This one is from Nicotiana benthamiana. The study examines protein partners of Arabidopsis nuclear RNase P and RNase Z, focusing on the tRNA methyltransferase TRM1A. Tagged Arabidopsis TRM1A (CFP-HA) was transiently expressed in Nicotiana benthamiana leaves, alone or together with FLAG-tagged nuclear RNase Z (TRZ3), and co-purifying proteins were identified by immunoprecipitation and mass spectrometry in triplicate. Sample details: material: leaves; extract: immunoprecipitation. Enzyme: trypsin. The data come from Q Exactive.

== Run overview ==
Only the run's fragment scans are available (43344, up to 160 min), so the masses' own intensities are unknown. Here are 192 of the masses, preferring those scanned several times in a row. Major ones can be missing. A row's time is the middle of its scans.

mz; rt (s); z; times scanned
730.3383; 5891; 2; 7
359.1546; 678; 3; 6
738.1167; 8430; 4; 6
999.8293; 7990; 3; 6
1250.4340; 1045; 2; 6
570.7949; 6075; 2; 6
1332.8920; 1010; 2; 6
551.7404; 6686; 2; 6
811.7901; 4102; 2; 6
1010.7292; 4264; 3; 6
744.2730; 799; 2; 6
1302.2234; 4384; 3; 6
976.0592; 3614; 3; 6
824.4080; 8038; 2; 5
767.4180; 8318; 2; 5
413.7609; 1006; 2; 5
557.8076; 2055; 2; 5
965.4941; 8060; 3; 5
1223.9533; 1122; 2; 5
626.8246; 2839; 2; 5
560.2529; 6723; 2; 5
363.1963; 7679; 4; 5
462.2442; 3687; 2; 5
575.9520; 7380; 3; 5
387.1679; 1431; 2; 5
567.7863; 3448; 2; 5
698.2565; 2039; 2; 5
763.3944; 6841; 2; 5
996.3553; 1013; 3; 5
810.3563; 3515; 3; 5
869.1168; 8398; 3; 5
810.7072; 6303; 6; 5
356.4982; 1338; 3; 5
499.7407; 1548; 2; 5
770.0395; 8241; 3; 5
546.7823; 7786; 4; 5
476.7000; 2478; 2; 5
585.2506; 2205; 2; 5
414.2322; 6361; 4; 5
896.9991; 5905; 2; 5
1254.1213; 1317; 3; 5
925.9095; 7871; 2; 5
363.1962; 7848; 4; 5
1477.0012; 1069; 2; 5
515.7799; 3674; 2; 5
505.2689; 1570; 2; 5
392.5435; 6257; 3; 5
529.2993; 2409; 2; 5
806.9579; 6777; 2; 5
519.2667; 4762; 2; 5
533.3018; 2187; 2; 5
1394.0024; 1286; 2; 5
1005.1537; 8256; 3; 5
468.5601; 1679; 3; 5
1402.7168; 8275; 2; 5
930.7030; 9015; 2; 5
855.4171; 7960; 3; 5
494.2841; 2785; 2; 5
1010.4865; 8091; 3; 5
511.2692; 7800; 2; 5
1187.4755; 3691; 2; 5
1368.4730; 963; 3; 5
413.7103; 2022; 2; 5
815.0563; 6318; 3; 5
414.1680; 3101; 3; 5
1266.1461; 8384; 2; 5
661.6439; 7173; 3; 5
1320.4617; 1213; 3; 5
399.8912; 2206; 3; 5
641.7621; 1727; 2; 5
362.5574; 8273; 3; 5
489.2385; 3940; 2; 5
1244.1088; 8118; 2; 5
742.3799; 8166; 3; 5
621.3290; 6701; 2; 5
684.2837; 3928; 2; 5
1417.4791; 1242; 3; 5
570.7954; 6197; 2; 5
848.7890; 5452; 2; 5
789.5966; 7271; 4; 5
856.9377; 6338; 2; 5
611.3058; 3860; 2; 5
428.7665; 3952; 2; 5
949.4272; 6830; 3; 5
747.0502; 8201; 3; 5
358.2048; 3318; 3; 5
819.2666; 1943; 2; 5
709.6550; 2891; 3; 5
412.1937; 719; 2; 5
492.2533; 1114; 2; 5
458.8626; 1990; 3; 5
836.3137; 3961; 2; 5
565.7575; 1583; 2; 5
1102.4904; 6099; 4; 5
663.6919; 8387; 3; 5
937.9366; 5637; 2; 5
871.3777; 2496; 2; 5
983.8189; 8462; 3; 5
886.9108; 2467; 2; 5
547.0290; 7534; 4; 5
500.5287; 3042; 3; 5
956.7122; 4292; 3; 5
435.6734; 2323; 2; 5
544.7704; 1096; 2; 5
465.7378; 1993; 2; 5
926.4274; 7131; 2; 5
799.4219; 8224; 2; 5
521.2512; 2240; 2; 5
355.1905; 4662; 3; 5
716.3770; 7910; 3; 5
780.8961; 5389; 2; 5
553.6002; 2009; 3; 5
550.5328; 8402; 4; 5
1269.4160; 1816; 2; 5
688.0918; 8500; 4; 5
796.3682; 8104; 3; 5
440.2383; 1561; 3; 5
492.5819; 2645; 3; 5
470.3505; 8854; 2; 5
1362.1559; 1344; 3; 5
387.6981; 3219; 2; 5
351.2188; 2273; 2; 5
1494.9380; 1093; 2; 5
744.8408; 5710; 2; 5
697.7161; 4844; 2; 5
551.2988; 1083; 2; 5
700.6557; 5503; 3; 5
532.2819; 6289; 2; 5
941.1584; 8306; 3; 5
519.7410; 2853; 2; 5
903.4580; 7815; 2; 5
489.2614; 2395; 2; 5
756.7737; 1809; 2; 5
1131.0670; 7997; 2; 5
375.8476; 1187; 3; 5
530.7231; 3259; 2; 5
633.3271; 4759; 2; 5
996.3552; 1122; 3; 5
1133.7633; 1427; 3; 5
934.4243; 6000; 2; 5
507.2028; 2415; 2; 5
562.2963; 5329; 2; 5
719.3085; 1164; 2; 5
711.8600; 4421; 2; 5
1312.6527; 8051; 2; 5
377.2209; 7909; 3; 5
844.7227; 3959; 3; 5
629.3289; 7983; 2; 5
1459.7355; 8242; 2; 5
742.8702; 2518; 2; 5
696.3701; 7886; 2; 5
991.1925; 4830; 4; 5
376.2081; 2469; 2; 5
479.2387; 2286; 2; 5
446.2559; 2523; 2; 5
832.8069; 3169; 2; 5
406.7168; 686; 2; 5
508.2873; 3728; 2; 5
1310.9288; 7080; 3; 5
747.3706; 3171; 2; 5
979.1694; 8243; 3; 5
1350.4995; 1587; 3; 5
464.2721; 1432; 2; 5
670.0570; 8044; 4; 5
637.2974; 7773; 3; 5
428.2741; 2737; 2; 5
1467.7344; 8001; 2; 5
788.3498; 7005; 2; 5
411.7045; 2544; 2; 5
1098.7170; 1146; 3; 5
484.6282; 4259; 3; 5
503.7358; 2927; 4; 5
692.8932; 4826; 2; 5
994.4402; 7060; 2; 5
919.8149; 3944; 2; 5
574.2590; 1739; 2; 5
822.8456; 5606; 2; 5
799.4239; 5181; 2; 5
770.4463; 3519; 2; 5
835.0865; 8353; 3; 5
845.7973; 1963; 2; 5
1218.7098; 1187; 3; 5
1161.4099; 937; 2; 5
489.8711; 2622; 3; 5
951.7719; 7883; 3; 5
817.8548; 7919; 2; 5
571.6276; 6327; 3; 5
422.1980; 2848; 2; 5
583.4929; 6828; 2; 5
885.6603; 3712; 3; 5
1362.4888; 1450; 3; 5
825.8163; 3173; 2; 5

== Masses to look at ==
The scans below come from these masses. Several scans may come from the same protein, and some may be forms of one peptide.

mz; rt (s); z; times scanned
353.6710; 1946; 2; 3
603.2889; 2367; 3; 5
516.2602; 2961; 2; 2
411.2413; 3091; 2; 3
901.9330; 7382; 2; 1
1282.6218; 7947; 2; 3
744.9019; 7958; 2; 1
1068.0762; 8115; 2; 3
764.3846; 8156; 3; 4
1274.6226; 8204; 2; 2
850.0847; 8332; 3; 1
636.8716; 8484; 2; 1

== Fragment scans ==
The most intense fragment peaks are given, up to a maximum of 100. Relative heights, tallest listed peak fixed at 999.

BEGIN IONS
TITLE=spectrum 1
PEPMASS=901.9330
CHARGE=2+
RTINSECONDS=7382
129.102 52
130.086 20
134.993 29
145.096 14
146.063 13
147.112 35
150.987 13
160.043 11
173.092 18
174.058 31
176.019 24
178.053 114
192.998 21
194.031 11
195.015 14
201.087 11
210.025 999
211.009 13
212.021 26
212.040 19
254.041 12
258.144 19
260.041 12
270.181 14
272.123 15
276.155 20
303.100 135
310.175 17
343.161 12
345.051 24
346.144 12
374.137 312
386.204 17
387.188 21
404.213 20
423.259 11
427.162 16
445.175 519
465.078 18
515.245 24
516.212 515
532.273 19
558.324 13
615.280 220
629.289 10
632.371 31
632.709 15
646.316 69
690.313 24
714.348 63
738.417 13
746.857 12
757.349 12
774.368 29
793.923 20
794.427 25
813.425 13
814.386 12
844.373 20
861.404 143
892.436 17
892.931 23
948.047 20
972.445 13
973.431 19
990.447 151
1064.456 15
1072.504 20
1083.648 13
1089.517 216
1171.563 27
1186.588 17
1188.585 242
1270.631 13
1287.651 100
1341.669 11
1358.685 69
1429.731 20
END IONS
Annotation: y1 +K = 147.112, y2 +E = 276.155, y3 +Q = 404.213, y4 +Q = 532.273, y5 +N = 646.316, y6 +Q = 774.368, y7 +S = 861.404, y8 +E = 990.447, y9 +V = 1089.517, y10 +V = 1188.585, y11 +V = 1287.651, y12 +A = 1358.685, y13 +A = 1429.731, b1 +[+42.0106]-M = 174.058, b2 +E = 303.100, b3 +A = 374.137, b4 +A = 445.175, b5 +A = 516.212, b6 +V = 615.280, b7 +V = 714.348, y1-H2O = 129.102, y1-NH3 = 130.086, y2-H2O = 258.144, y3-H2O = 386.204, y3-NH3 = 387.188, y4-NH3 = 515.245, y5-NH3 = 629.289, y6-NH3 = 757.349, y7-NH3 = 844.373, y8-H2O = 972.445, y10-NH3 = 1171.563, y11-NH3 = 1270.631, y12-NH3 = 1341.669, b4-H2O = 427.162, a1 = 146.063, a3 = 346.144, parent-H2O^2 = 892.931, int. EA-CO = 173.092, int. EA = 201.087, int. AVV = 270.181, int. EAA = 272.123, int. EAAA = 343.161
Possible sequences:
  [+42.0106]-MEAAAVVVESQNQQEK | 99%
Protein: 40S ribosomal protein S5 (LOC104231321, A0A1U7WZ44, Nicotiana sylvestris)

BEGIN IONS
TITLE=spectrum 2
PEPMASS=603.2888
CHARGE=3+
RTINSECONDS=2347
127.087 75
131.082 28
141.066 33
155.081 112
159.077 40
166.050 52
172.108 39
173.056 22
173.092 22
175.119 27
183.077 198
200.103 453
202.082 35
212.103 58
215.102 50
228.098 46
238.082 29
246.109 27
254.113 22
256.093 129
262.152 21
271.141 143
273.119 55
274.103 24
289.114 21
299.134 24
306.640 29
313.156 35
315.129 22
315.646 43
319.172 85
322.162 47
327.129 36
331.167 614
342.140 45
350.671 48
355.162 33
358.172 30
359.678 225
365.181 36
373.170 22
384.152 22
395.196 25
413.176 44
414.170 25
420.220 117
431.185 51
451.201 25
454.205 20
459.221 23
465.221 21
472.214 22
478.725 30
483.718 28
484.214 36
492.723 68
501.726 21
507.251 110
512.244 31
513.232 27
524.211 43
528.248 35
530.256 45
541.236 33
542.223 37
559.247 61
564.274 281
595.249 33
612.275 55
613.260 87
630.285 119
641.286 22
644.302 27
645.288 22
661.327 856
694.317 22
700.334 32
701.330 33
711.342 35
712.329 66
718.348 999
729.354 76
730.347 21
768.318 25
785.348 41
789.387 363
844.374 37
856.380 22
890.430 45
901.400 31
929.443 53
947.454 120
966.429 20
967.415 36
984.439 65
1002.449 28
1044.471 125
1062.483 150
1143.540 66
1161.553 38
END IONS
Annotation: no ion series assigned
Possible sequences: unknown

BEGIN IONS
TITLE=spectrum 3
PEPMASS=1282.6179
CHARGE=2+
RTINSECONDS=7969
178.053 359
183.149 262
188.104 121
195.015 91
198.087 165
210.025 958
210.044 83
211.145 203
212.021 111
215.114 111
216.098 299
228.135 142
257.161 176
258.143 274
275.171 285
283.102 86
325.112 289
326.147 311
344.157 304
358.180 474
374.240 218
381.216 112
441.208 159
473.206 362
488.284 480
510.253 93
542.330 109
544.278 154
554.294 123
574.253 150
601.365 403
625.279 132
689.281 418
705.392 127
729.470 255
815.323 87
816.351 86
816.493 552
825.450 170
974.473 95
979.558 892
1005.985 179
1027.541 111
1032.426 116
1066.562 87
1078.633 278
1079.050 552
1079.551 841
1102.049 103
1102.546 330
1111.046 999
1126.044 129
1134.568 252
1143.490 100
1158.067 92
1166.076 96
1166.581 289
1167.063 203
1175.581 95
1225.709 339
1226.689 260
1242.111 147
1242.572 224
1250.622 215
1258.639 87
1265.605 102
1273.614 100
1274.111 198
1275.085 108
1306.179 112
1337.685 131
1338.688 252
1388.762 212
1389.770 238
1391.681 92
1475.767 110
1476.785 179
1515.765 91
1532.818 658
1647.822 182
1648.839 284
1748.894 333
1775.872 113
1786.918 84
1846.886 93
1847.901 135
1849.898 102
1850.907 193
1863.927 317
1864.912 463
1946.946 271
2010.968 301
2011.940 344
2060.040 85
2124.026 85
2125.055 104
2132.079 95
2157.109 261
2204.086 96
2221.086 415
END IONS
Annotation: y2 +QK = 275.171, y3 +V = 374.240, y4 +N = 488.284, y5 +L = 601.365, y6 +K = 729.470, y7 +S = 816.493, y8 +Y = 979.558, y9 +V = 1078.633, y10 +F = 1225.709, y11 +Y = 1388.762, y12 +S = 1475.767, y13 +G = 1532.818, y14 +N[+0.9840] = 1647.822, y15 +T = 1748.894, y16 +N[+0.9840] = 1863.927, y17 +M[+15.9949] = 2010.968, y17^2 = 1005.985, y18 +I = 2124.026, y19 +P = 2221.086, y19^2 = 1111.046, b2 +NT = 216.098, b3 +Q = 344.157, b4 +P = 441.208, b5 +I = 554.294, b7 +M[+15.9949]N[+0.9840] = 816.351, b9 +TN[+0.9840] = 1032.426, y2-H2O = 257.161, y2-NH3 = 258.143, y13-NH3 = 1515.765, y16-NH3 = 1846.886, y17-CH4SO = 1946.946, y18-CH4SO = 2060.040, y19-NH3 = 2204.086, y19-CH4SO^2 = 1079.050, y19-H2O^2 = 1102.049, y19-NH3^2 = 1102.546, y20-H2O^2 = 1166.076, y20-NH3^2 = 1166.581, b2-H2O = 198.087, b3-H2O = 326.147, a2 = 188.104, parent-CH4SO^2 = 1250.622, parent-H2O^2 = 1273.614, parent-NH3^2 = 1274.111, int. PI-CO = 183.149, int. PI = 211.145, int. LN = 228.135, int. PIM[+15.9949] = 358.180, int. PIM[+15.9949]N[+0.9840] = 473.206, int. PIM[+15.9949]N[+0.9840]T = 574.253, int. PIM[+15.9949]N[+0.9840]TN[+0.9840] = 689.281, y19-CH4SO^2 isotope = 1079.551, y11 isotope = 1389.770, y14 isotope = 1648.839, y16-NH3 isotope = 1847.901
Possible sequences:
  NTQPIM[+15.9949]N[+0.9840]TN[+0.9840]GSYFVYSKLNVQK | 99%

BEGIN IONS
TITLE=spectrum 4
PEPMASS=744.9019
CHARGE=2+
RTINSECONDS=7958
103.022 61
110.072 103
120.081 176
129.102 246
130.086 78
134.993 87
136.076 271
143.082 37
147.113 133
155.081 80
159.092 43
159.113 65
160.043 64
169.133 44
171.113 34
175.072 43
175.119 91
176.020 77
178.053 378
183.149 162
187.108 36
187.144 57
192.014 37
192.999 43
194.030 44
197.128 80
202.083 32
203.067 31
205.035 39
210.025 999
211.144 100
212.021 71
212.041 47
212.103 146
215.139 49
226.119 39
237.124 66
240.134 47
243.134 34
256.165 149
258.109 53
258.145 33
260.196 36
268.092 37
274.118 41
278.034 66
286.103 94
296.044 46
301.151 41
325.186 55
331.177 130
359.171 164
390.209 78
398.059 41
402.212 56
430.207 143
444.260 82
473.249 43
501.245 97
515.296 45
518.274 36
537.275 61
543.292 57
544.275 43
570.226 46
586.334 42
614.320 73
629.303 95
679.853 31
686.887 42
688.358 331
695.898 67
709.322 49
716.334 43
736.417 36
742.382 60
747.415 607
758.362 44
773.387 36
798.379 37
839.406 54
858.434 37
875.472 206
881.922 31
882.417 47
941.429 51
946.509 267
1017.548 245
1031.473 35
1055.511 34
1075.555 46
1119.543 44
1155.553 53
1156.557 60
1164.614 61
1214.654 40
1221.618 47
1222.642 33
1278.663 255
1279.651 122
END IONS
Annotation: y1 +R = 175.119, y4 +GTG = 390.209, y5 +F = 537.275, y7 +PI = 747.415, y8 +Q = 875.472, y9 +A = 946.509, y10 +A = 1017.548, y11 +F = 1164.614, y13 +GG = 1278.663, y14^2 +P = 688.358, b2 +LP = 211.144, b4 +GG = 325.186, b6 +FA = 543.292, b8 +AQ = 742.382, y14-NH3^2 = 679.853, a2 = 183.149, a6 = 515.296, int. PGG = 212.103, int. PGGF = 359.171, int. PGGFA = 430.207, int. PGGFAA = 501.245, Imm-F = 120.081
Possible sequences:
  LPGGFAAQPIFGTGR | 99%
Protein: Small ribosomal subunit protein uS9c (LOC104243887, A0A1U7XZR3, Nicotiana sylvestris)

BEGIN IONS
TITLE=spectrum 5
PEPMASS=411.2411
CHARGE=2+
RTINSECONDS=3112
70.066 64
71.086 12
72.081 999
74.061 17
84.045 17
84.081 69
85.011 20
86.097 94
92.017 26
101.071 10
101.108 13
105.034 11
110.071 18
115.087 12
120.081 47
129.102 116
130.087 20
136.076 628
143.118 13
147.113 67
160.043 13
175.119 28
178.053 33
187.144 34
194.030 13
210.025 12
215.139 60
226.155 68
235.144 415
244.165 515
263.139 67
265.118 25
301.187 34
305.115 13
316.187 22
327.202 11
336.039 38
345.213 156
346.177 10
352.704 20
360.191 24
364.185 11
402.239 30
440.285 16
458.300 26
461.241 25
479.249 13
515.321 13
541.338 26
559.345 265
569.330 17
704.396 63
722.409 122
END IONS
Annotation: y1 +K = 147.113, y2 +P = 244.165, y3 +T = 345.213, y4 +I = 458.300, y5 +T = 559.345, y6 +Y = 722.409, b2 +VY = 263.139, b3 +T = 364.185, y1-H2O = 129.102, y1-NH3 = 130.087, y2-H2O = 226.155, y3-H2O = 327.202, y4-H2O = 440.285, y5-H2O = 541.338, y6-H2O = 704.396, y6-H2O^2 = 352.704, b3-H2O = 346.177, a2 = 235.144, parent-H2O^2 = 402.239, int. TI-CO = 187.144, int. TI = 215.139, int. YT = 265.118, int. TIT = 316.187, int. YTIT = 479.249, Imm-P = 70.066, Imm-V = 72.081, Imm-T = 74.061, Imm-K-NH3 = 84.081, Imm-L/I = 86.097, Imm-K = 101.108, Imm-Y = 136.076
Possible sequences:
  VYTITPK | 99%
Protein: Small ribosomal subunit protein uS12cz/uS12cy (rps12-A, Q3C1K5, Nicotiana sylvestris)

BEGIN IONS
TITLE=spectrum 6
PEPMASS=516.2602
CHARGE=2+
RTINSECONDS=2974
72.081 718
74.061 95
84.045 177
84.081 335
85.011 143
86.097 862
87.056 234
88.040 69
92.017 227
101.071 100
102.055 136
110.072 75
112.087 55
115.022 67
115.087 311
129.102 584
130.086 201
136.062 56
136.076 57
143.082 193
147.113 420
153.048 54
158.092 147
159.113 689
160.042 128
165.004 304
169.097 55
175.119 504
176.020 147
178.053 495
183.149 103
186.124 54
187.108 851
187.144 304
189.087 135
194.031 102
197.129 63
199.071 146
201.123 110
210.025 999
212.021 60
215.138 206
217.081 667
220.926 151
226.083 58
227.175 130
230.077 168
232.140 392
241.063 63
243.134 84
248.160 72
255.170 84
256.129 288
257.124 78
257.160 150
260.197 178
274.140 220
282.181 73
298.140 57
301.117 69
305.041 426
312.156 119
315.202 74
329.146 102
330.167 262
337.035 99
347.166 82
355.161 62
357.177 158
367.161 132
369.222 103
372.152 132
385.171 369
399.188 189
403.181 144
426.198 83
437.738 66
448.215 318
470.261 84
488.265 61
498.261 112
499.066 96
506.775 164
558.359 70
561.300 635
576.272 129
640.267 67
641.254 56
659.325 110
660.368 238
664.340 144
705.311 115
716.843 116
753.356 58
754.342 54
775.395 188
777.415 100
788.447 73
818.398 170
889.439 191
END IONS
Annotation: y1 +R = 175.119, y2 +G = 232.140, y3 +D = 347.166, y4 +T = 448.215, y5 +L = 561.300, y6 +V = 660.368, y7 +D = 775.395, y8 +N = 889.439, b2 +AA = 143.082, b3 +N = 257.124, b4 +D = 372.152, y1-NH3 = 158.092, a2 = 115.087, int. AND = 301.117, int. LTD-H2O = 312.156, int. NDV = 329.146, int. LTD = 330.167, Imm-V = 72.081, Imm-T = 74.061, Imm-L/I = 86.097, Imm-N = 87.056, Imm-D = 88.040, Imm-R-NH3 = 112.087
Possible sequences:
  AANDVLTDGR | 99%
Protein: Small ribosomal subunit protein mL104 (RPPR9) (LOC107828769, A0A1S4DDV3, Nicotiana tabacum)

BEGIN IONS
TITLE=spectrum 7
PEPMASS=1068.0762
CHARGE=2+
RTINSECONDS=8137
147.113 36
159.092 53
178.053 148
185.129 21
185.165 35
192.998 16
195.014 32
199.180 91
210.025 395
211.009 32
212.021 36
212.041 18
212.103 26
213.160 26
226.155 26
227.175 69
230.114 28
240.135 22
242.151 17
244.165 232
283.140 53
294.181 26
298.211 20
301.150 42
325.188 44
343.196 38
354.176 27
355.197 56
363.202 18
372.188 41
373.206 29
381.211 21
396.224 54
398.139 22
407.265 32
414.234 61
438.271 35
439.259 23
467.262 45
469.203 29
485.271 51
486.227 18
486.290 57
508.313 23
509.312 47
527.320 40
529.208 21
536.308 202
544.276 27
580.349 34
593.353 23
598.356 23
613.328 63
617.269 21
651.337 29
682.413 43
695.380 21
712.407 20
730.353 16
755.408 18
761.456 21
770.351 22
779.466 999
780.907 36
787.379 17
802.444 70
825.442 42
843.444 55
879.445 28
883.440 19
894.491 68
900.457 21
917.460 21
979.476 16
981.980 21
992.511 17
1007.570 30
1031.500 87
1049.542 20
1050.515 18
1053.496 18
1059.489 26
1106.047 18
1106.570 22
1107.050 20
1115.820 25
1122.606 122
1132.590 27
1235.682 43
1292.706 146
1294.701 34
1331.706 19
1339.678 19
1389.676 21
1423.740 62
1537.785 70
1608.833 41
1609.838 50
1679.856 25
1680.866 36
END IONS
Annotation: y1 +K = 147.113, y2 +P = 244.165, y3 +E = 373.206, y4 +L = 486.290, y6 +PV = 682.413, y7 +P = 779.466, y8 +D = 894.491, y9 +I = 1007.570, y10 +D = 1122.606, y11 +I = 1235.682, y12 +G = 1292.706, y13 +M = 1423.740, y14 +N = 1537.785, y15 +A = 1608.833, y16 +A = 1679.856, b2 +II = 227.175, b3 +A = 298.211, b6 +GTA = 527.320, b7 +A = 598.356, b8 +N = 712.407, b9 +M = 843.444, b10 +G = 900.457, y2-H2O = 226.155, y3-H2O = 355.197, y7-H2O = 761.456, b5-H2O = 438.271, b6-H2O = 509.312, b7-H2O = 580.349, b8-NH3 = 695.380, b9-H2O = 825.442, b10-NH3 = 883.440, b14-NH3 = 1339.678, a2 = 199.180, int. IA = 185.129, int. VL-CO = 185.165, int. AGT-H2O = 212.103, int. VL = 213.160, int. AGT = 230.114, int. IAG = 242.151, int. PPV = 294.181, int. AGTA = 301.150, int. IAGT = 343.196, int. PPVL = 407.265, int. PPVLE = 536.308, y15 isotope = 1609.838, y16 isotope = 1680.866
Possible sequences:
  IIAGTAANMGIDIDPPVLEPK | 99%
Protein: Large ribosomal subunit protein uL11c (LOC104211229, A0A1U7V8G8, Nicotiana sylvestris) (or a close relative)

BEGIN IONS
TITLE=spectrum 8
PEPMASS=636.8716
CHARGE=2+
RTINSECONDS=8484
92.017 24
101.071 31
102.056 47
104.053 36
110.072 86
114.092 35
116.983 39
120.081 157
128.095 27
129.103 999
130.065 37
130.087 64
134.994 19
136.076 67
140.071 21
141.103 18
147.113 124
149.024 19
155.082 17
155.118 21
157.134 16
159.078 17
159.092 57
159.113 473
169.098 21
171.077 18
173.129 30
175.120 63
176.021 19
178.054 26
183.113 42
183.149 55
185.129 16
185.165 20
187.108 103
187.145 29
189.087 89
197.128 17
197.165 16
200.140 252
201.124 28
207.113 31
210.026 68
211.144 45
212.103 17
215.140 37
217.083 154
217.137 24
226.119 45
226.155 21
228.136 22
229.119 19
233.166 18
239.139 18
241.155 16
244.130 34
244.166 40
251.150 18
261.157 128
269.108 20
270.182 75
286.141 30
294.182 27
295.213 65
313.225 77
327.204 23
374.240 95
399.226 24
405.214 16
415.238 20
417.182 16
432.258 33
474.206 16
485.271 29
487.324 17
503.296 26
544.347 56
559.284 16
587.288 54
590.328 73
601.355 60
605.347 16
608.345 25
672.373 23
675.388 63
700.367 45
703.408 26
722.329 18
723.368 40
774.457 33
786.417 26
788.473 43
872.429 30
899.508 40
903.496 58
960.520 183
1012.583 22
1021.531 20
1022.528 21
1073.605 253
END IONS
Annotation: y1 +K = 147.113, y2 +N = 261.157, y3 +L = 374.240, y4 +I = 487.324, y5 +G = 544.347, y6 +M = 675.388, y7 +I = 788.473, y8 +D = 903.496, y9 +G = 960.520, y10 +L = 1073.605, y11^2 +K = 601.355, b2 +AK = 200.140, b3 +L = 313.225, b5 +GD = 485.271, b8 +IMG = 786.417, b9 +I = 899.508, b10 +L = 1012.583, y1-H2O = 129.103, y1-NH3 = 130.087, y2-NH3 = 244.130, b2-NH3 = 183.113, b3-H2O = 295.213, int. LGD = 286.141, int. LGDI = 399.226, int. IMGI = 415.238, int. GDIM = 417.182, Imm-M = 104.053
Possible sequences:
  AKLGDIMGILNK | 99%
Protein: 50S ribosomal protein L19, chloroplastic-like (LOC104229964, A0A1U7WUM5, Nicotiana sylvestris)

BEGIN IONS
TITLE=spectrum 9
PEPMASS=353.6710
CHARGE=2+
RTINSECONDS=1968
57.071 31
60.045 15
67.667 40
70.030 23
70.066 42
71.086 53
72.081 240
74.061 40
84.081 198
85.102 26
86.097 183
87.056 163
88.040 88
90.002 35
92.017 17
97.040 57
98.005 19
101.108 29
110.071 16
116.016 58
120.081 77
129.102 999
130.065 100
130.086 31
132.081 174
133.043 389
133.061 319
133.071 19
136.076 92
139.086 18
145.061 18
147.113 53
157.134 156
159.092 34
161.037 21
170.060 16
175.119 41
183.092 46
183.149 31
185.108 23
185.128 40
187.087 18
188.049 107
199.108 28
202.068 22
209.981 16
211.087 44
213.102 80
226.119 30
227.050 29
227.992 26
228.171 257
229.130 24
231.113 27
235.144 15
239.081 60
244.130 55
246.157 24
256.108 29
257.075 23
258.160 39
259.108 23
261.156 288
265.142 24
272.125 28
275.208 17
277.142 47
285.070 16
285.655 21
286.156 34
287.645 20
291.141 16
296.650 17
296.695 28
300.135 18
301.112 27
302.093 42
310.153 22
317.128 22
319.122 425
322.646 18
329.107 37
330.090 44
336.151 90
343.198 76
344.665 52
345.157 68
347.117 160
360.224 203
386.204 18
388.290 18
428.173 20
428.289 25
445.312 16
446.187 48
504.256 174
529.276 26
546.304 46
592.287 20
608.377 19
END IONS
Annotation: y1 +K = 147.113, y2 +N = 261.156, y3 +V = 360.224, b4 = 347.117, b5 +V = 446.187, y1-H2O = 129.102, y1-NH3 = 130.086, y2-NH3 = 244.130, y3-NH3 = 343.198, y6-NH3^2 = 287.645, b4-H2O = 329.107, b5-H2O = 428.173, a1 = 88.040, a2 = 145.061, a4 = 319.122, parent-H2O^2 = 344.665, parent-NH3^2 = 345.157, Imm-S = 60.045, Imm-V = 72.081, Imm-K-NH3 = 84.081, Imm-N = 87.056, Imm-K = 101.108
Possible sequences:
  DGSSVNK | 85%
Protein: ATP-dependent helicase BRM (LOC104238854, A0A1U7XYM9, Nicotiana sylvestris)

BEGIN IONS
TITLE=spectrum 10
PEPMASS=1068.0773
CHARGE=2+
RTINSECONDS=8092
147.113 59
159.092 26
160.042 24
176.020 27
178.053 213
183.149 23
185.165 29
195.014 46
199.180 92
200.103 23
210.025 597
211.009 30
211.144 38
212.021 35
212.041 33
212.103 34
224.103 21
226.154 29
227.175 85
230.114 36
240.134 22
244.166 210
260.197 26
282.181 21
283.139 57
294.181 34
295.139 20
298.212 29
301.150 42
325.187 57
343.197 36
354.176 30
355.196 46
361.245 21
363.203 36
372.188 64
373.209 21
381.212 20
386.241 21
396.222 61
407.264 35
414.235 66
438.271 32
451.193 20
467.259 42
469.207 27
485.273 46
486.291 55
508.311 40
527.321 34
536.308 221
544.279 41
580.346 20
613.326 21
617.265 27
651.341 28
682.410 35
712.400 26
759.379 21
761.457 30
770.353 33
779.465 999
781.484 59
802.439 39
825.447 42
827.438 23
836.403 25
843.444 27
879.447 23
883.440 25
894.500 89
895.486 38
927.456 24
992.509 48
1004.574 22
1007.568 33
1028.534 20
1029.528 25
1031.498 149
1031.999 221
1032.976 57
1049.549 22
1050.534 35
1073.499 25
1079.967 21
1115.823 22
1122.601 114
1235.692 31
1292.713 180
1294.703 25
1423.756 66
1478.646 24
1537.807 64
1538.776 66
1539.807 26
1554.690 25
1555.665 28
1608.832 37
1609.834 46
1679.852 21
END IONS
The same precursor as scan 7. Recurring here: scan 7's y9, y10, y11, y12, y13, y14, y15 and y16.
Annotation: y1 +K = 147.113, y2 +P = 244.166, y3 +E = 373.209, y4 +L = 486.291, y6 +PV = 682.410, y7 +P = 779.465, y8 +D = 894.500, y9 +I = 1007.568, y10 +D = 1122.601, y11 +I = 1235.692, y12 +G = 1292.713, y13 +M = 1423.756, y14 +N = 1537.807, y15 +A = 1608.832, y16 +A = 1679.852, b2 +II = 227.175, b3 +A = 298.212, b6 +GTA = 527.321, b8 +AN = 712.400, b9 +M = 843.444, y2-H2O = 226.154, y3-H2O = 355.196, y7-H2O = 761.457, b5-H2O = 438.271, b7-H2O = 580.346, b10-NH3 = 883.440, a2 = 199.180, int. AGT-H2O = 212.103, int. AGT = 230.114, int. PPV = 294.181, int. AGTA = 301.150, int. IAGT = 343.197, int. PPVL = 407.264, int. PPVLE = 536.308, y15 isotope = 1609.834
Possible sequences:
  IIAGTAANMGIDIDPPVLEPK | 99%
Protein: Large ribosomal subunit protein uL11c (LOC104211229, A0A1U7V8G8, Nicotiana sylvestris) (or a close relative)

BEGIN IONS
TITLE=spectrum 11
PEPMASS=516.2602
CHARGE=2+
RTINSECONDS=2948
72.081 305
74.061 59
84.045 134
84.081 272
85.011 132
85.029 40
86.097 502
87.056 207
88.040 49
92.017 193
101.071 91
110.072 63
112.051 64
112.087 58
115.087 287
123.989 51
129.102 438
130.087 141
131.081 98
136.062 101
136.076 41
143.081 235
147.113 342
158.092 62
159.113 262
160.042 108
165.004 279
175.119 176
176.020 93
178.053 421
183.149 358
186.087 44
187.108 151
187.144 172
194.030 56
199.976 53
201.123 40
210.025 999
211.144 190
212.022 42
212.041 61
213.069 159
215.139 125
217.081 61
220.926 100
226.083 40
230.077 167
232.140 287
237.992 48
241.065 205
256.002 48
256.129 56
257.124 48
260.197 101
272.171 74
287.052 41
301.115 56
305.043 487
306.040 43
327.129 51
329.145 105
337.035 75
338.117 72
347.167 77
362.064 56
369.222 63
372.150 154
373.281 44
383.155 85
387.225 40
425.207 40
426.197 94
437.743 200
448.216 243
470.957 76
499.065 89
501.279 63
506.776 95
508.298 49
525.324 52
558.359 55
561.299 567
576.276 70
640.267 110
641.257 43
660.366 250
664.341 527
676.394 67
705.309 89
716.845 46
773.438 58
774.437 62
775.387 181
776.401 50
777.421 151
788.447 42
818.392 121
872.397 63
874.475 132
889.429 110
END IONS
The same precursor as scan 6 and at about the same time. Shared peaks include scan 6's y1, y2, y3, y4, y5, y6, y7 and y8.
Annotation: y1 +R = 175.119, y2 +G = 232.140, y3 +D = 347.167, y4 +T = 448.216, y5 +L = 561.299, y6 +V = 660.366, y7 +D = 775.387, y8 +N = 889.429, b2 +AA = 143.081, b3 +N = 257.124, b4 +D = 372.150, y1-NH3 = 158.092, y8-NH3 = 872.397, a2 = 115.087, int. AND = 301.115, int. NDV = 329.145, Imm-V = 72.081, Imm-T = 74.061, Imm-L/I = 86.097, Imm-N = 87.056, Imm-D = 88.040, Imm-R-NH3 = 112.087
Possible sequences:
  AANDVLTDGR | 99%
Protein: Small ribosomal subunit protein mL104 (RPPR9) (LOC107828769, A0A1S4DDV3, Nicotiana tabacum)

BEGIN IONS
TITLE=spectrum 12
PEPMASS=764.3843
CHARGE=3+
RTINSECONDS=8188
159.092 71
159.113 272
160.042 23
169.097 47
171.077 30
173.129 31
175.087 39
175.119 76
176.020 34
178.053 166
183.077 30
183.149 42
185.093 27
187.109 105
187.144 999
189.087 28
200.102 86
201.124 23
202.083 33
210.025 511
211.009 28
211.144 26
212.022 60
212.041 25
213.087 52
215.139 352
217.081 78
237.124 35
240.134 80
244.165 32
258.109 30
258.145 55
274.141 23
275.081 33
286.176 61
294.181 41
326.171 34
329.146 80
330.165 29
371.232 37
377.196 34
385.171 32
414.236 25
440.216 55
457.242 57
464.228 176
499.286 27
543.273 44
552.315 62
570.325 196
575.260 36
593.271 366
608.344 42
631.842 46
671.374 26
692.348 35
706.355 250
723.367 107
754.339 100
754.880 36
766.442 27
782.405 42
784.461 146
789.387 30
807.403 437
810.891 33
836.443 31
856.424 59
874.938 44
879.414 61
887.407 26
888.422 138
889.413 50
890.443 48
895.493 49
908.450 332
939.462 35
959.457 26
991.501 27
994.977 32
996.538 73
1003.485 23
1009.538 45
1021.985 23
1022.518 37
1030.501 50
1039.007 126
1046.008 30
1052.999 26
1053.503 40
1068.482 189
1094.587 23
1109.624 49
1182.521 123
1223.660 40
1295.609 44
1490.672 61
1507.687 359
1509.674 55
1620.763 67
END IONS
Annotation: y1 +R = 175.119, y3 +AM = 377.196, y4 +S = 464.228, y5 +E = 593.271, y6 +I = 706.355, y7 +T = 807.403, y8 +T = 908.450, y9 +C[+57.0215] = 1068.482, y10 +N = 1182.521, y11 +L = 1295.609, y13 +PD = 1507.687, y13^2 = 754.339, y14 +L = 1620.763, y14^2 = 810.891, y15^2 +K = 874.938, y16^2 +E = 939.462, y17^2 +Q = 1003.485, y18^2 +A = 1039.007, b2 +TI = 215.139, b3 +A = 286.176, b4 +Q = 414.236, b5 +E = 543.273, b6 +K = 671.374, b7 +L = 784.461, b9 +PD = 996.538, b10 +L = 1109.624, b11 +N = 1223.660, b12^2 +C[+57.0215] = 692.348, y5-H2O = 575.260, y7-H2O = 789.387, y8-H2O = 890.443, y13-NH3 = 1490.672, y17-NH3^2 = 994.977, y18-NH3^2 = 1030.501, b7-H2O = 766.442, a2 = 187.144, int. LP-CO = 183.149, int. PD-CO = 185.093, int. ES-CO = 189.087, int. AQ = 200.102, int. LP = 211.144, int. PD = 213.087, int. ES = 217.081, int. EK-H2O = 240.134, int. QE = 258.109, int. EK = 258.145, int. NC[+57.0215] = 275.081, int. LPD = 326.171, int. AQE = 329.146, int. IES = 330.165, int. EKL = 371.232, int. PDLN = 440.216, int. AQEK = 457.242, int. QEKL = 499.286
Possible sequences:
  TIAQEKLPDLNC[+57.0215]TTIESAMR | 99%
Protein: Large ribosomal subunit protein uL11c (LOC104211229, A0A1U7V8G8, Nicotiana sylvestris)

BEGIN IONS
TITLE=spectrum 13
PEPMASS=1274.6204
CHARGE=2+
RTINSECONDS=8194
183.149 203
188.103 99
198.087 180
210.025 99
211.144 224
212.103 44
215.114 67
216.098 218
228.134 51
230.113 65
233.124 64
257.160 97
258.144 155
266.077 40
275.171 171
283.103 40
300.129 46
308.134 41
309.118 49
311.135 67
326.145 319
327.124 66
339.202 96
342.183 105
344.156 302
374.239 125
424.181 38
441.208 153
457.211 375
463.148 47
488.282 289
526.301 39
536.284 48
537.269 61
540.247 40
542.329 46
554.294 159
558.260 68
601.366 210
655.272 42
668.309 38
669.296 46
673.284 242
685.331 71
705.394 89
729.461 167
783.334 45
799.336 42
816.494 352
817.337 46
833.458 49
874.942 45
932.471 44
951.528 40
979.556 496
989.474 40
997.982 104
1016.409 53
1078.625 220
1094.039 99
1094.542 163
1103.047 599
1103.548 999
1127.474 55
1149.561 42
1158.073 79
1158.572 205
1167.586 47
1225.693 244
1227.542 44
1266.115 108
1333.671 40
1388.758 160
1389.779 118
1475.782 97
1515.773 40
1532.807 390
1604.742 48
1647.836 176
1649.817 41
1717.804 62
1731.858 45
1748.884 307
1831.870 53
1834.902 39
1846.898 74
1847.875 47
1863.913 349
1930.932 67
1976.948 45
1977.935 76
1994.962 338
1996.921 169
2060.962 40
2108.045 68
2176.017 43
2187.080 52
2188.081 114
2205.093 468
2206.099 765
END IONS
Against scan 3, the neutral mass is about 15.99 Da lighter. The peaks in common include that scan's y9, y10, y11, y12, y13, y14, y15 and y16. Moved by the same mass, divided by the ion's charge: that scan's y17 to 1994.962, y17^2 to 997.982, y18 to 2108.045, y19 to 2205.093, y19^2 to 1103.047.
Annotation: y2 +QK = 275.171, y3 +V = 374.239, y4 +N = 488.282, y5 +L = 601.366, y6 +K = 729.461, y7 +S = 816.494, y8 +Y = 979.556, y9 +V = 1078.625, y10 +F = 1225.693, y11 +Y = 1388.758, y12 +S = 1475.782, y13 +G = 1532.807, y14 +N[+0.9840] = 1647.836, y15 +T = 1748.884, y15^2 = 874.942, y16 +N[+0.9840] = 1863.913, y17 +M = 1994.962, y17^2 = 997.982, y18 +I = 2108.045, y19 +P = 2205.093, y19^2 = 1103.047, b2 +NT = 216.098, b3 +Q = 344.156, b4 +P = 441.208, b5 +I = 554.294, b6 +M = 685.331, b18 = 2060.962, y2-H2O = 257.160, y2-NH3 = 258.144, y13-NH3 = 1515.773, y15-NH3 = 1731.858, y16-NH3 = 1846.898, y17-H2O = 1976.948, y17-NH3 = 1977.935, y17-NH3^2 = 989.474, y19-H2O = 2187.080, y19-H2O^2 = 1094.039, y19-NH3^2 = 1094.542, y20-H2O^2 = 1158.073, y20-NH3^2 = 1158.572, b2-H2O = 198.087, b3-H2O = 326.145, b4-NH3 = 424.181, b5-H2O = 536.284, b5-NH3 = 537.269, b6-NH3 = 668.309, b7-NH3 = 783.334, a2 = 188.103, a5 = 526.301, parent-NH3^2 = 1266.115, int. PI-CO = 183.149, int. PI = 211.144, int. TQ-H2O = 212.103, int. LN = 228.134, int. TQ = 230.113, int. QPI = 339.202, int. PIM = 342.183, int. PIMN[+0.9840] = 457.211, int. MN[+0.9840]TN[+0.9840] = 463.148, int. PIMN[+0.9840]T = 558.260, int. PIMN[+0.9840]TN[+0.9840] = 673.284, y19^2 isotope = 1103.548, y19-H2O isotope = 2188.081, y19 isotope = 2206.099
Possible sequences:
  NTQPIMN[+0.9840]TN[+0.9840]GSYFVYSKLNVQK | 99%

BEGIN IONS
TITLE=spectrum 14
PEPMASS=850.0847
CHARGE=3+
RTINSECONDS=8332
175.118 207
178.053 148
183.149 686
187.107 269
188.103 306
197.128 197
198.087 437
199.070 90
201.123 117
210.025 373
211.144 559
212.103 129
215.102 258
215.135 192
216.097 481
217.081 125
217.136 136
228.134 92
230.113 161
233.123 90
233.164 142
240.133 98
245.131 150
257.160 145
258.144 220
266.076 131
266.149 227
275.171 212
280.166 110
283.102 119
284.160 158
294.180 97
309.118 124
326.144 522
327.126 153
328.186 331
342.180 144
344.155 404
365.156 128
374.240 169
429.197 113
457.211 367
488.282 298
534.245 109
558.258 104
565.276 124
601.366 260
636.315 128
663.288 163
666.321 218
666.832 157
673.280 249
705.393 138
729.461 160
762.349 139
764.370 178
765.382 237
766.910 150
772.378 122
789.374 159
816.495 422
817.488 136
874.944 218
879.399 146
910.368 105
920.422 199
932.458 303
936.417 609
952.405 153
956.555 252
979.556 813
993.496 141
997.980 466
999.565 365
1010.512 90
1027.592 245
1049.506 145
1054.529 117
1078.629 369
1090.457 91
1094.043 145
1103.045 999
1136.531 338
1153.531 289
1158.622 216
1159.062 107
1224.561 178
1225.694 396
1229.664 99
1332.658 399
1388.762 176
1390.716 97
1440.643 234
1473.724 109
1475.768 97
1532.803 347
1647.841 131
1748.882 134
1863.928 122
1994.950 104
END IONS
Same neutral mass as scan 13, in a different charge state, but 2 min later. Shared peaks include scan 13's y13, y14, y15, y15^2, y16, y17, y17^2 and y19^2.
Annotation: y2 +QK = 275.171, y3 +V = 374.240, y4 +N = 488.282, y5 +L = 601.366, y6 +K = 729.461, y7 +S = 816.495, y8 +Y = 979.556, y9 +V = 1078.629, y10 +F = 1225.694, y11 +Y = 1388.762, y13 +GS = 1532.803, y13^2 = 766.910, y14 +N[+0.9840] = 1647.841, y15 +T = 1748.882, y15^2 = 874.944, y16 +N[+0.9840] = 1863.928, y16^2 = 932.458, y17 +M = 1994.950, y17^2 = 997.980, y18^2 +I = 1054.529, y19^2 +P = 1103.045, b2 +NT = 216.097, b3 +Q = 344.155, y2-H2O = 257.160, y2-NH3 = 258.144, y19-H2O^2 = 1094.043, b2-H2O = 198.087, b2-NH3 = 199.070, b3-H2O = 326.144, b3-NH3 = 327.126, a2 = 188.103, int. PI-CO = 183.149, int. PI = 211.144, int. TQ-H2O = 212.103, int. N[+0.9840]T = 217.081, int. IM-CO = 217.136, int. LN = 228.134, int. TQ = 230.113, int. IM = 245.131, int. PIMN[+0.9840] = 457.211, int. PIMN[+0.9840]T = 558.258
Possible sequences:
  NTQPIMN[+0.9840]TN[+0.9840]GSYFVYSKLNVQK | 99%

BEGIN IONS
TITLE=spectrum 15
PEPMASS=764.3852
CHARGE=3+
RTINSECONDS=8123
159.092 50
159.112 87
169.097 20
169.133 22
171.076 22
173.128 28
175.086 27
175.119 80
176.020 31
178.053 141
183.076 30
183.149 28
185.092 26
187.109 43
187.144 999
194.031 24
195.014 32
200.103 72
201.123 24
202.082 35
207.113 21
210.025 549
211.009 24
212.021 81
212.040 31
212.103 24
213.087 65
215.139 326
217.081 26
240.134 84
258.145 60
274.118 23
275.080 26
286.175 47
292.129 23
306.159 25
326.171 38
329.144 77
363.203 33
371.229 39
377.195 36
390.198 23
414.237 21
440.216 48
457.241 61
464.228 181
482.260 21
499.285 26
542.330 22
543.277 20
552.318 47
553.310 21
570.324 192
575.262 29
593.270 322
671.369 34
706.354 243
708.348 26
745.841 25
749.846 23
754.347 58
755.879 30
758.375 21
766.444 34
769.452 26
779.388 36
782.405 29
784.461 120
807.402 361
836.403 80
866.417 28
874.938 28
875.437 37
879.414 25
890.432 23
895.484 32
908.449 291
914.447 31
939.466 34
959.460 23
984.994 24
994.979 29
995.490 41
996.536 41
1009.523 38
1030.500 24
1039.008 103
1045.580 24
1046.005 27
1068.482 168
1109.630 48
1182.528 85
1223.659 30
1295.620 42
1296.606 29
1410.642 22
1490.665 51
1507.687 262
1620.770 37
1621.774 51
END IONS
Same precursor as scan 12. Shared peaks include scan 12's y10, y11, y13, y13^2, y14, y15^2, y16^2 and y18^2.
Annotation: y1 +R = 175.119, y2 +M = 306.159, y3 +A = 377.195, y4 +S = 464.228, y5 +E = 593.270, y6 +I = 706.354, y7 +T = 807.402, y8 +T = 908.449, y9 +C[+57.0215] = 1068.482, y10 +N = 1182.528, y11 +L = 1295.620, y12 +D = 1410.642, y13 +P = 1507.687, y13^2 = 754.347, y14 +L = 1620.770, y15^2 +K = 874.938, y16^2 +E = 939.466, y18^2 +AQ = 1039.008, b2 +TI = 215.139, b3 +A = 286.175, b4 +Q = 414.237, b5 +E = 543.277, b6 +K = 671.369, b7 +L = 784.461, b9 +PD = 996.536, b10 +L = 1109.630, b11 +N = 1223.659, y5-H2O = 575.262, y8-H2O = 890.432, y13-NH3 = 1490.665, y13-NH3^2 = 745.841, y15-NH3^2 = 866.417, y17-NH3^2 = 994.979, y18-NH3^2 = 1030.500, b7-H2O = 766.444, a2 = 187.144, parent-H2O^3 = 758.375, int. PD-CO = 185.092, int. AQ = 200.103, int. PD = 213.087, int. ES = 217.081, int. EK-H2O = 240.134, int. EK = 258.145, int. NC[+57.0215] = 275.080, int. LPD = 326.171, int. AQE = 329.144, int. EKL = 371.229, int. PDLN = 440.216, int. AQEK = 457.241, int. QEKL = 499.285, y15^2 isotope = 875.437, y17-NH3^2 isotope = 995.490, y14 isotope = 1621.774
Possible sequences:
  TIAQEKLPDLNC[+57.0215]TTIESAMR | 99%
Protein: Large ribosomal subunit protein uL11c (LOC104211229, A0A1U7V8G8, Nicotiana sylvestris)

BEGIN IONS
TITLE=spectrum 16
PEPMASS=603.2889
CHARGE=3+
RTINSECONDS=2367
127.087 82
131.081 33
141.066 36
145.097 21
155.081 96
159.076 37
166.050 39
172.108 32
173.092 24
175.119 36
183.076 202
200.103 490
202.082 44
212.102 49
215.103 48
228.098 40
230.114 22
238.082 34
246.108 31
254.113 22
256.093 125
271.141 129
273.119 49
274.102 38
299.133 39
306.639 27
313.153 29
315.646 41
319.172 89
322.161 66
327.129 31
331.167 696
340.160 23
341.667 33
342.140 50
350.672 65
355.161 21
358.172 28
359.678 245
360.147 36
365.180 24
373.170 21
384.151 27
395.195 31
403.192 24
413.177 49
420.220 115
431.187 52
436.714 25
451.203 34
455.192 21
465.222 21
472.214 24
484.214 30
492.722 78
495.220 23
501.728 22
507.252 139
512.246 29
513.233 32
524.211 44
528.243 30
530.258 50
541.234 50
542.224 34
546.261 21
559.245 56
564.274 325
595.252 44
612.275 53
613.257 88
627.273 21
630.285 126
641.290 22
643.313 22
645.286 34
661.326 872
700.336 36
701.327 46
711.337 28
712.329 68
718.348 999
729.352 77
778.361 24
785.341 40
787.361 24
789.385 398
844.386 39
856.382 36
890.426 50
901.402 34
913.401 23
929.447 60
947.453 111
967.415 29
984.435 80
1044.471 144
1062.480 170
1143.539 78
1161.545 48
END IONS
Annotation: y1 +R = 175.119, y4 +SSA = 420.220, y5 +S = 507.252, y6 +G = 564.274, b9 = 1044.471, y4-NH3 = 403.192, y6-H2O = 546.261
Possible sequences:
  DDQNSNNKKLSGSSSAR | 25%
  NHM[+15.9949]AQRETRFGGSSGR via the M+1 peak | 5%

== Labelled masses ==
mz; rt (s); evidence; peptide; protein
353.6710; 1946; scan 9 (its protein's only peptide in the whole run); DGSSVNK; ATP-dependent helicase BRM (A0A1U7XYM9) (rests on one peptide)
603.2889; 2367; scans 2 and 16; DDQNSNNKKLSGSSSAR (only a guess); -
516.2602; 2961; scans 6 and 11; AANDVLTDGR; Small ribosomal subunit protein mL104 (RPPR9) (A0A1S4DDV3)
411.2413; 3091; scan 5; VYTITPK; rps12-A
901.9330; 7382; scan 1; [+42.0106]-MEAAAVVVESQNQQEK; 40S ribosomal protein S5 (A0A1U7WZ44)
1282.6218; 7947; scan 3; NTQPIM[+15.9949]N[+0.9840]TN[+0.9840]GSYFVYSKLNVQK; -
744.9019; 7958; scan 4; LPGGFAAQPIFGTGR; Small ribosomal subunit protein uS9c (A0A1U7XZR3)
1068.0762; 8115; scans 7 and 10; IIAGTAANMGIDIDPPVLEPK; Large ribosomal subunit protein uL11c (A0A1U7V8G8) (or a close relative)
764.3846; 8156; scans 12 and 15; TIAQEKLPDLNC[+57.0215]TTIESAMR; Large ribosomal subunit protein uL11c (A0A1U7V8G8)
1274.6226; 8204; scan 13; NTQPIMN[+0.9840]TN[+0.9840]GSYFVYSKLNVQK; -
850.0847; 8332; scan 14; NTQPIMN[+0.9840]TN[+0.9840]GSYFVYSKLNVQK; -
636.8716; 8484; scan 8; AKLGDIMGILNK; 50S ribosomal protein L19, chloroplastic-like (A0A1U7WUM5)

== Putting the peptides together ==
- Scans 7, 10, 12 and 15: 2 peptides of Large ribosomal subunit protein uL11c (LOC104211229, A0A1U7V8G8, Nicotiana sylvestris). These scans cover residues 172-212 of its 218 residues. 1 of the peptides could also come from a close relative.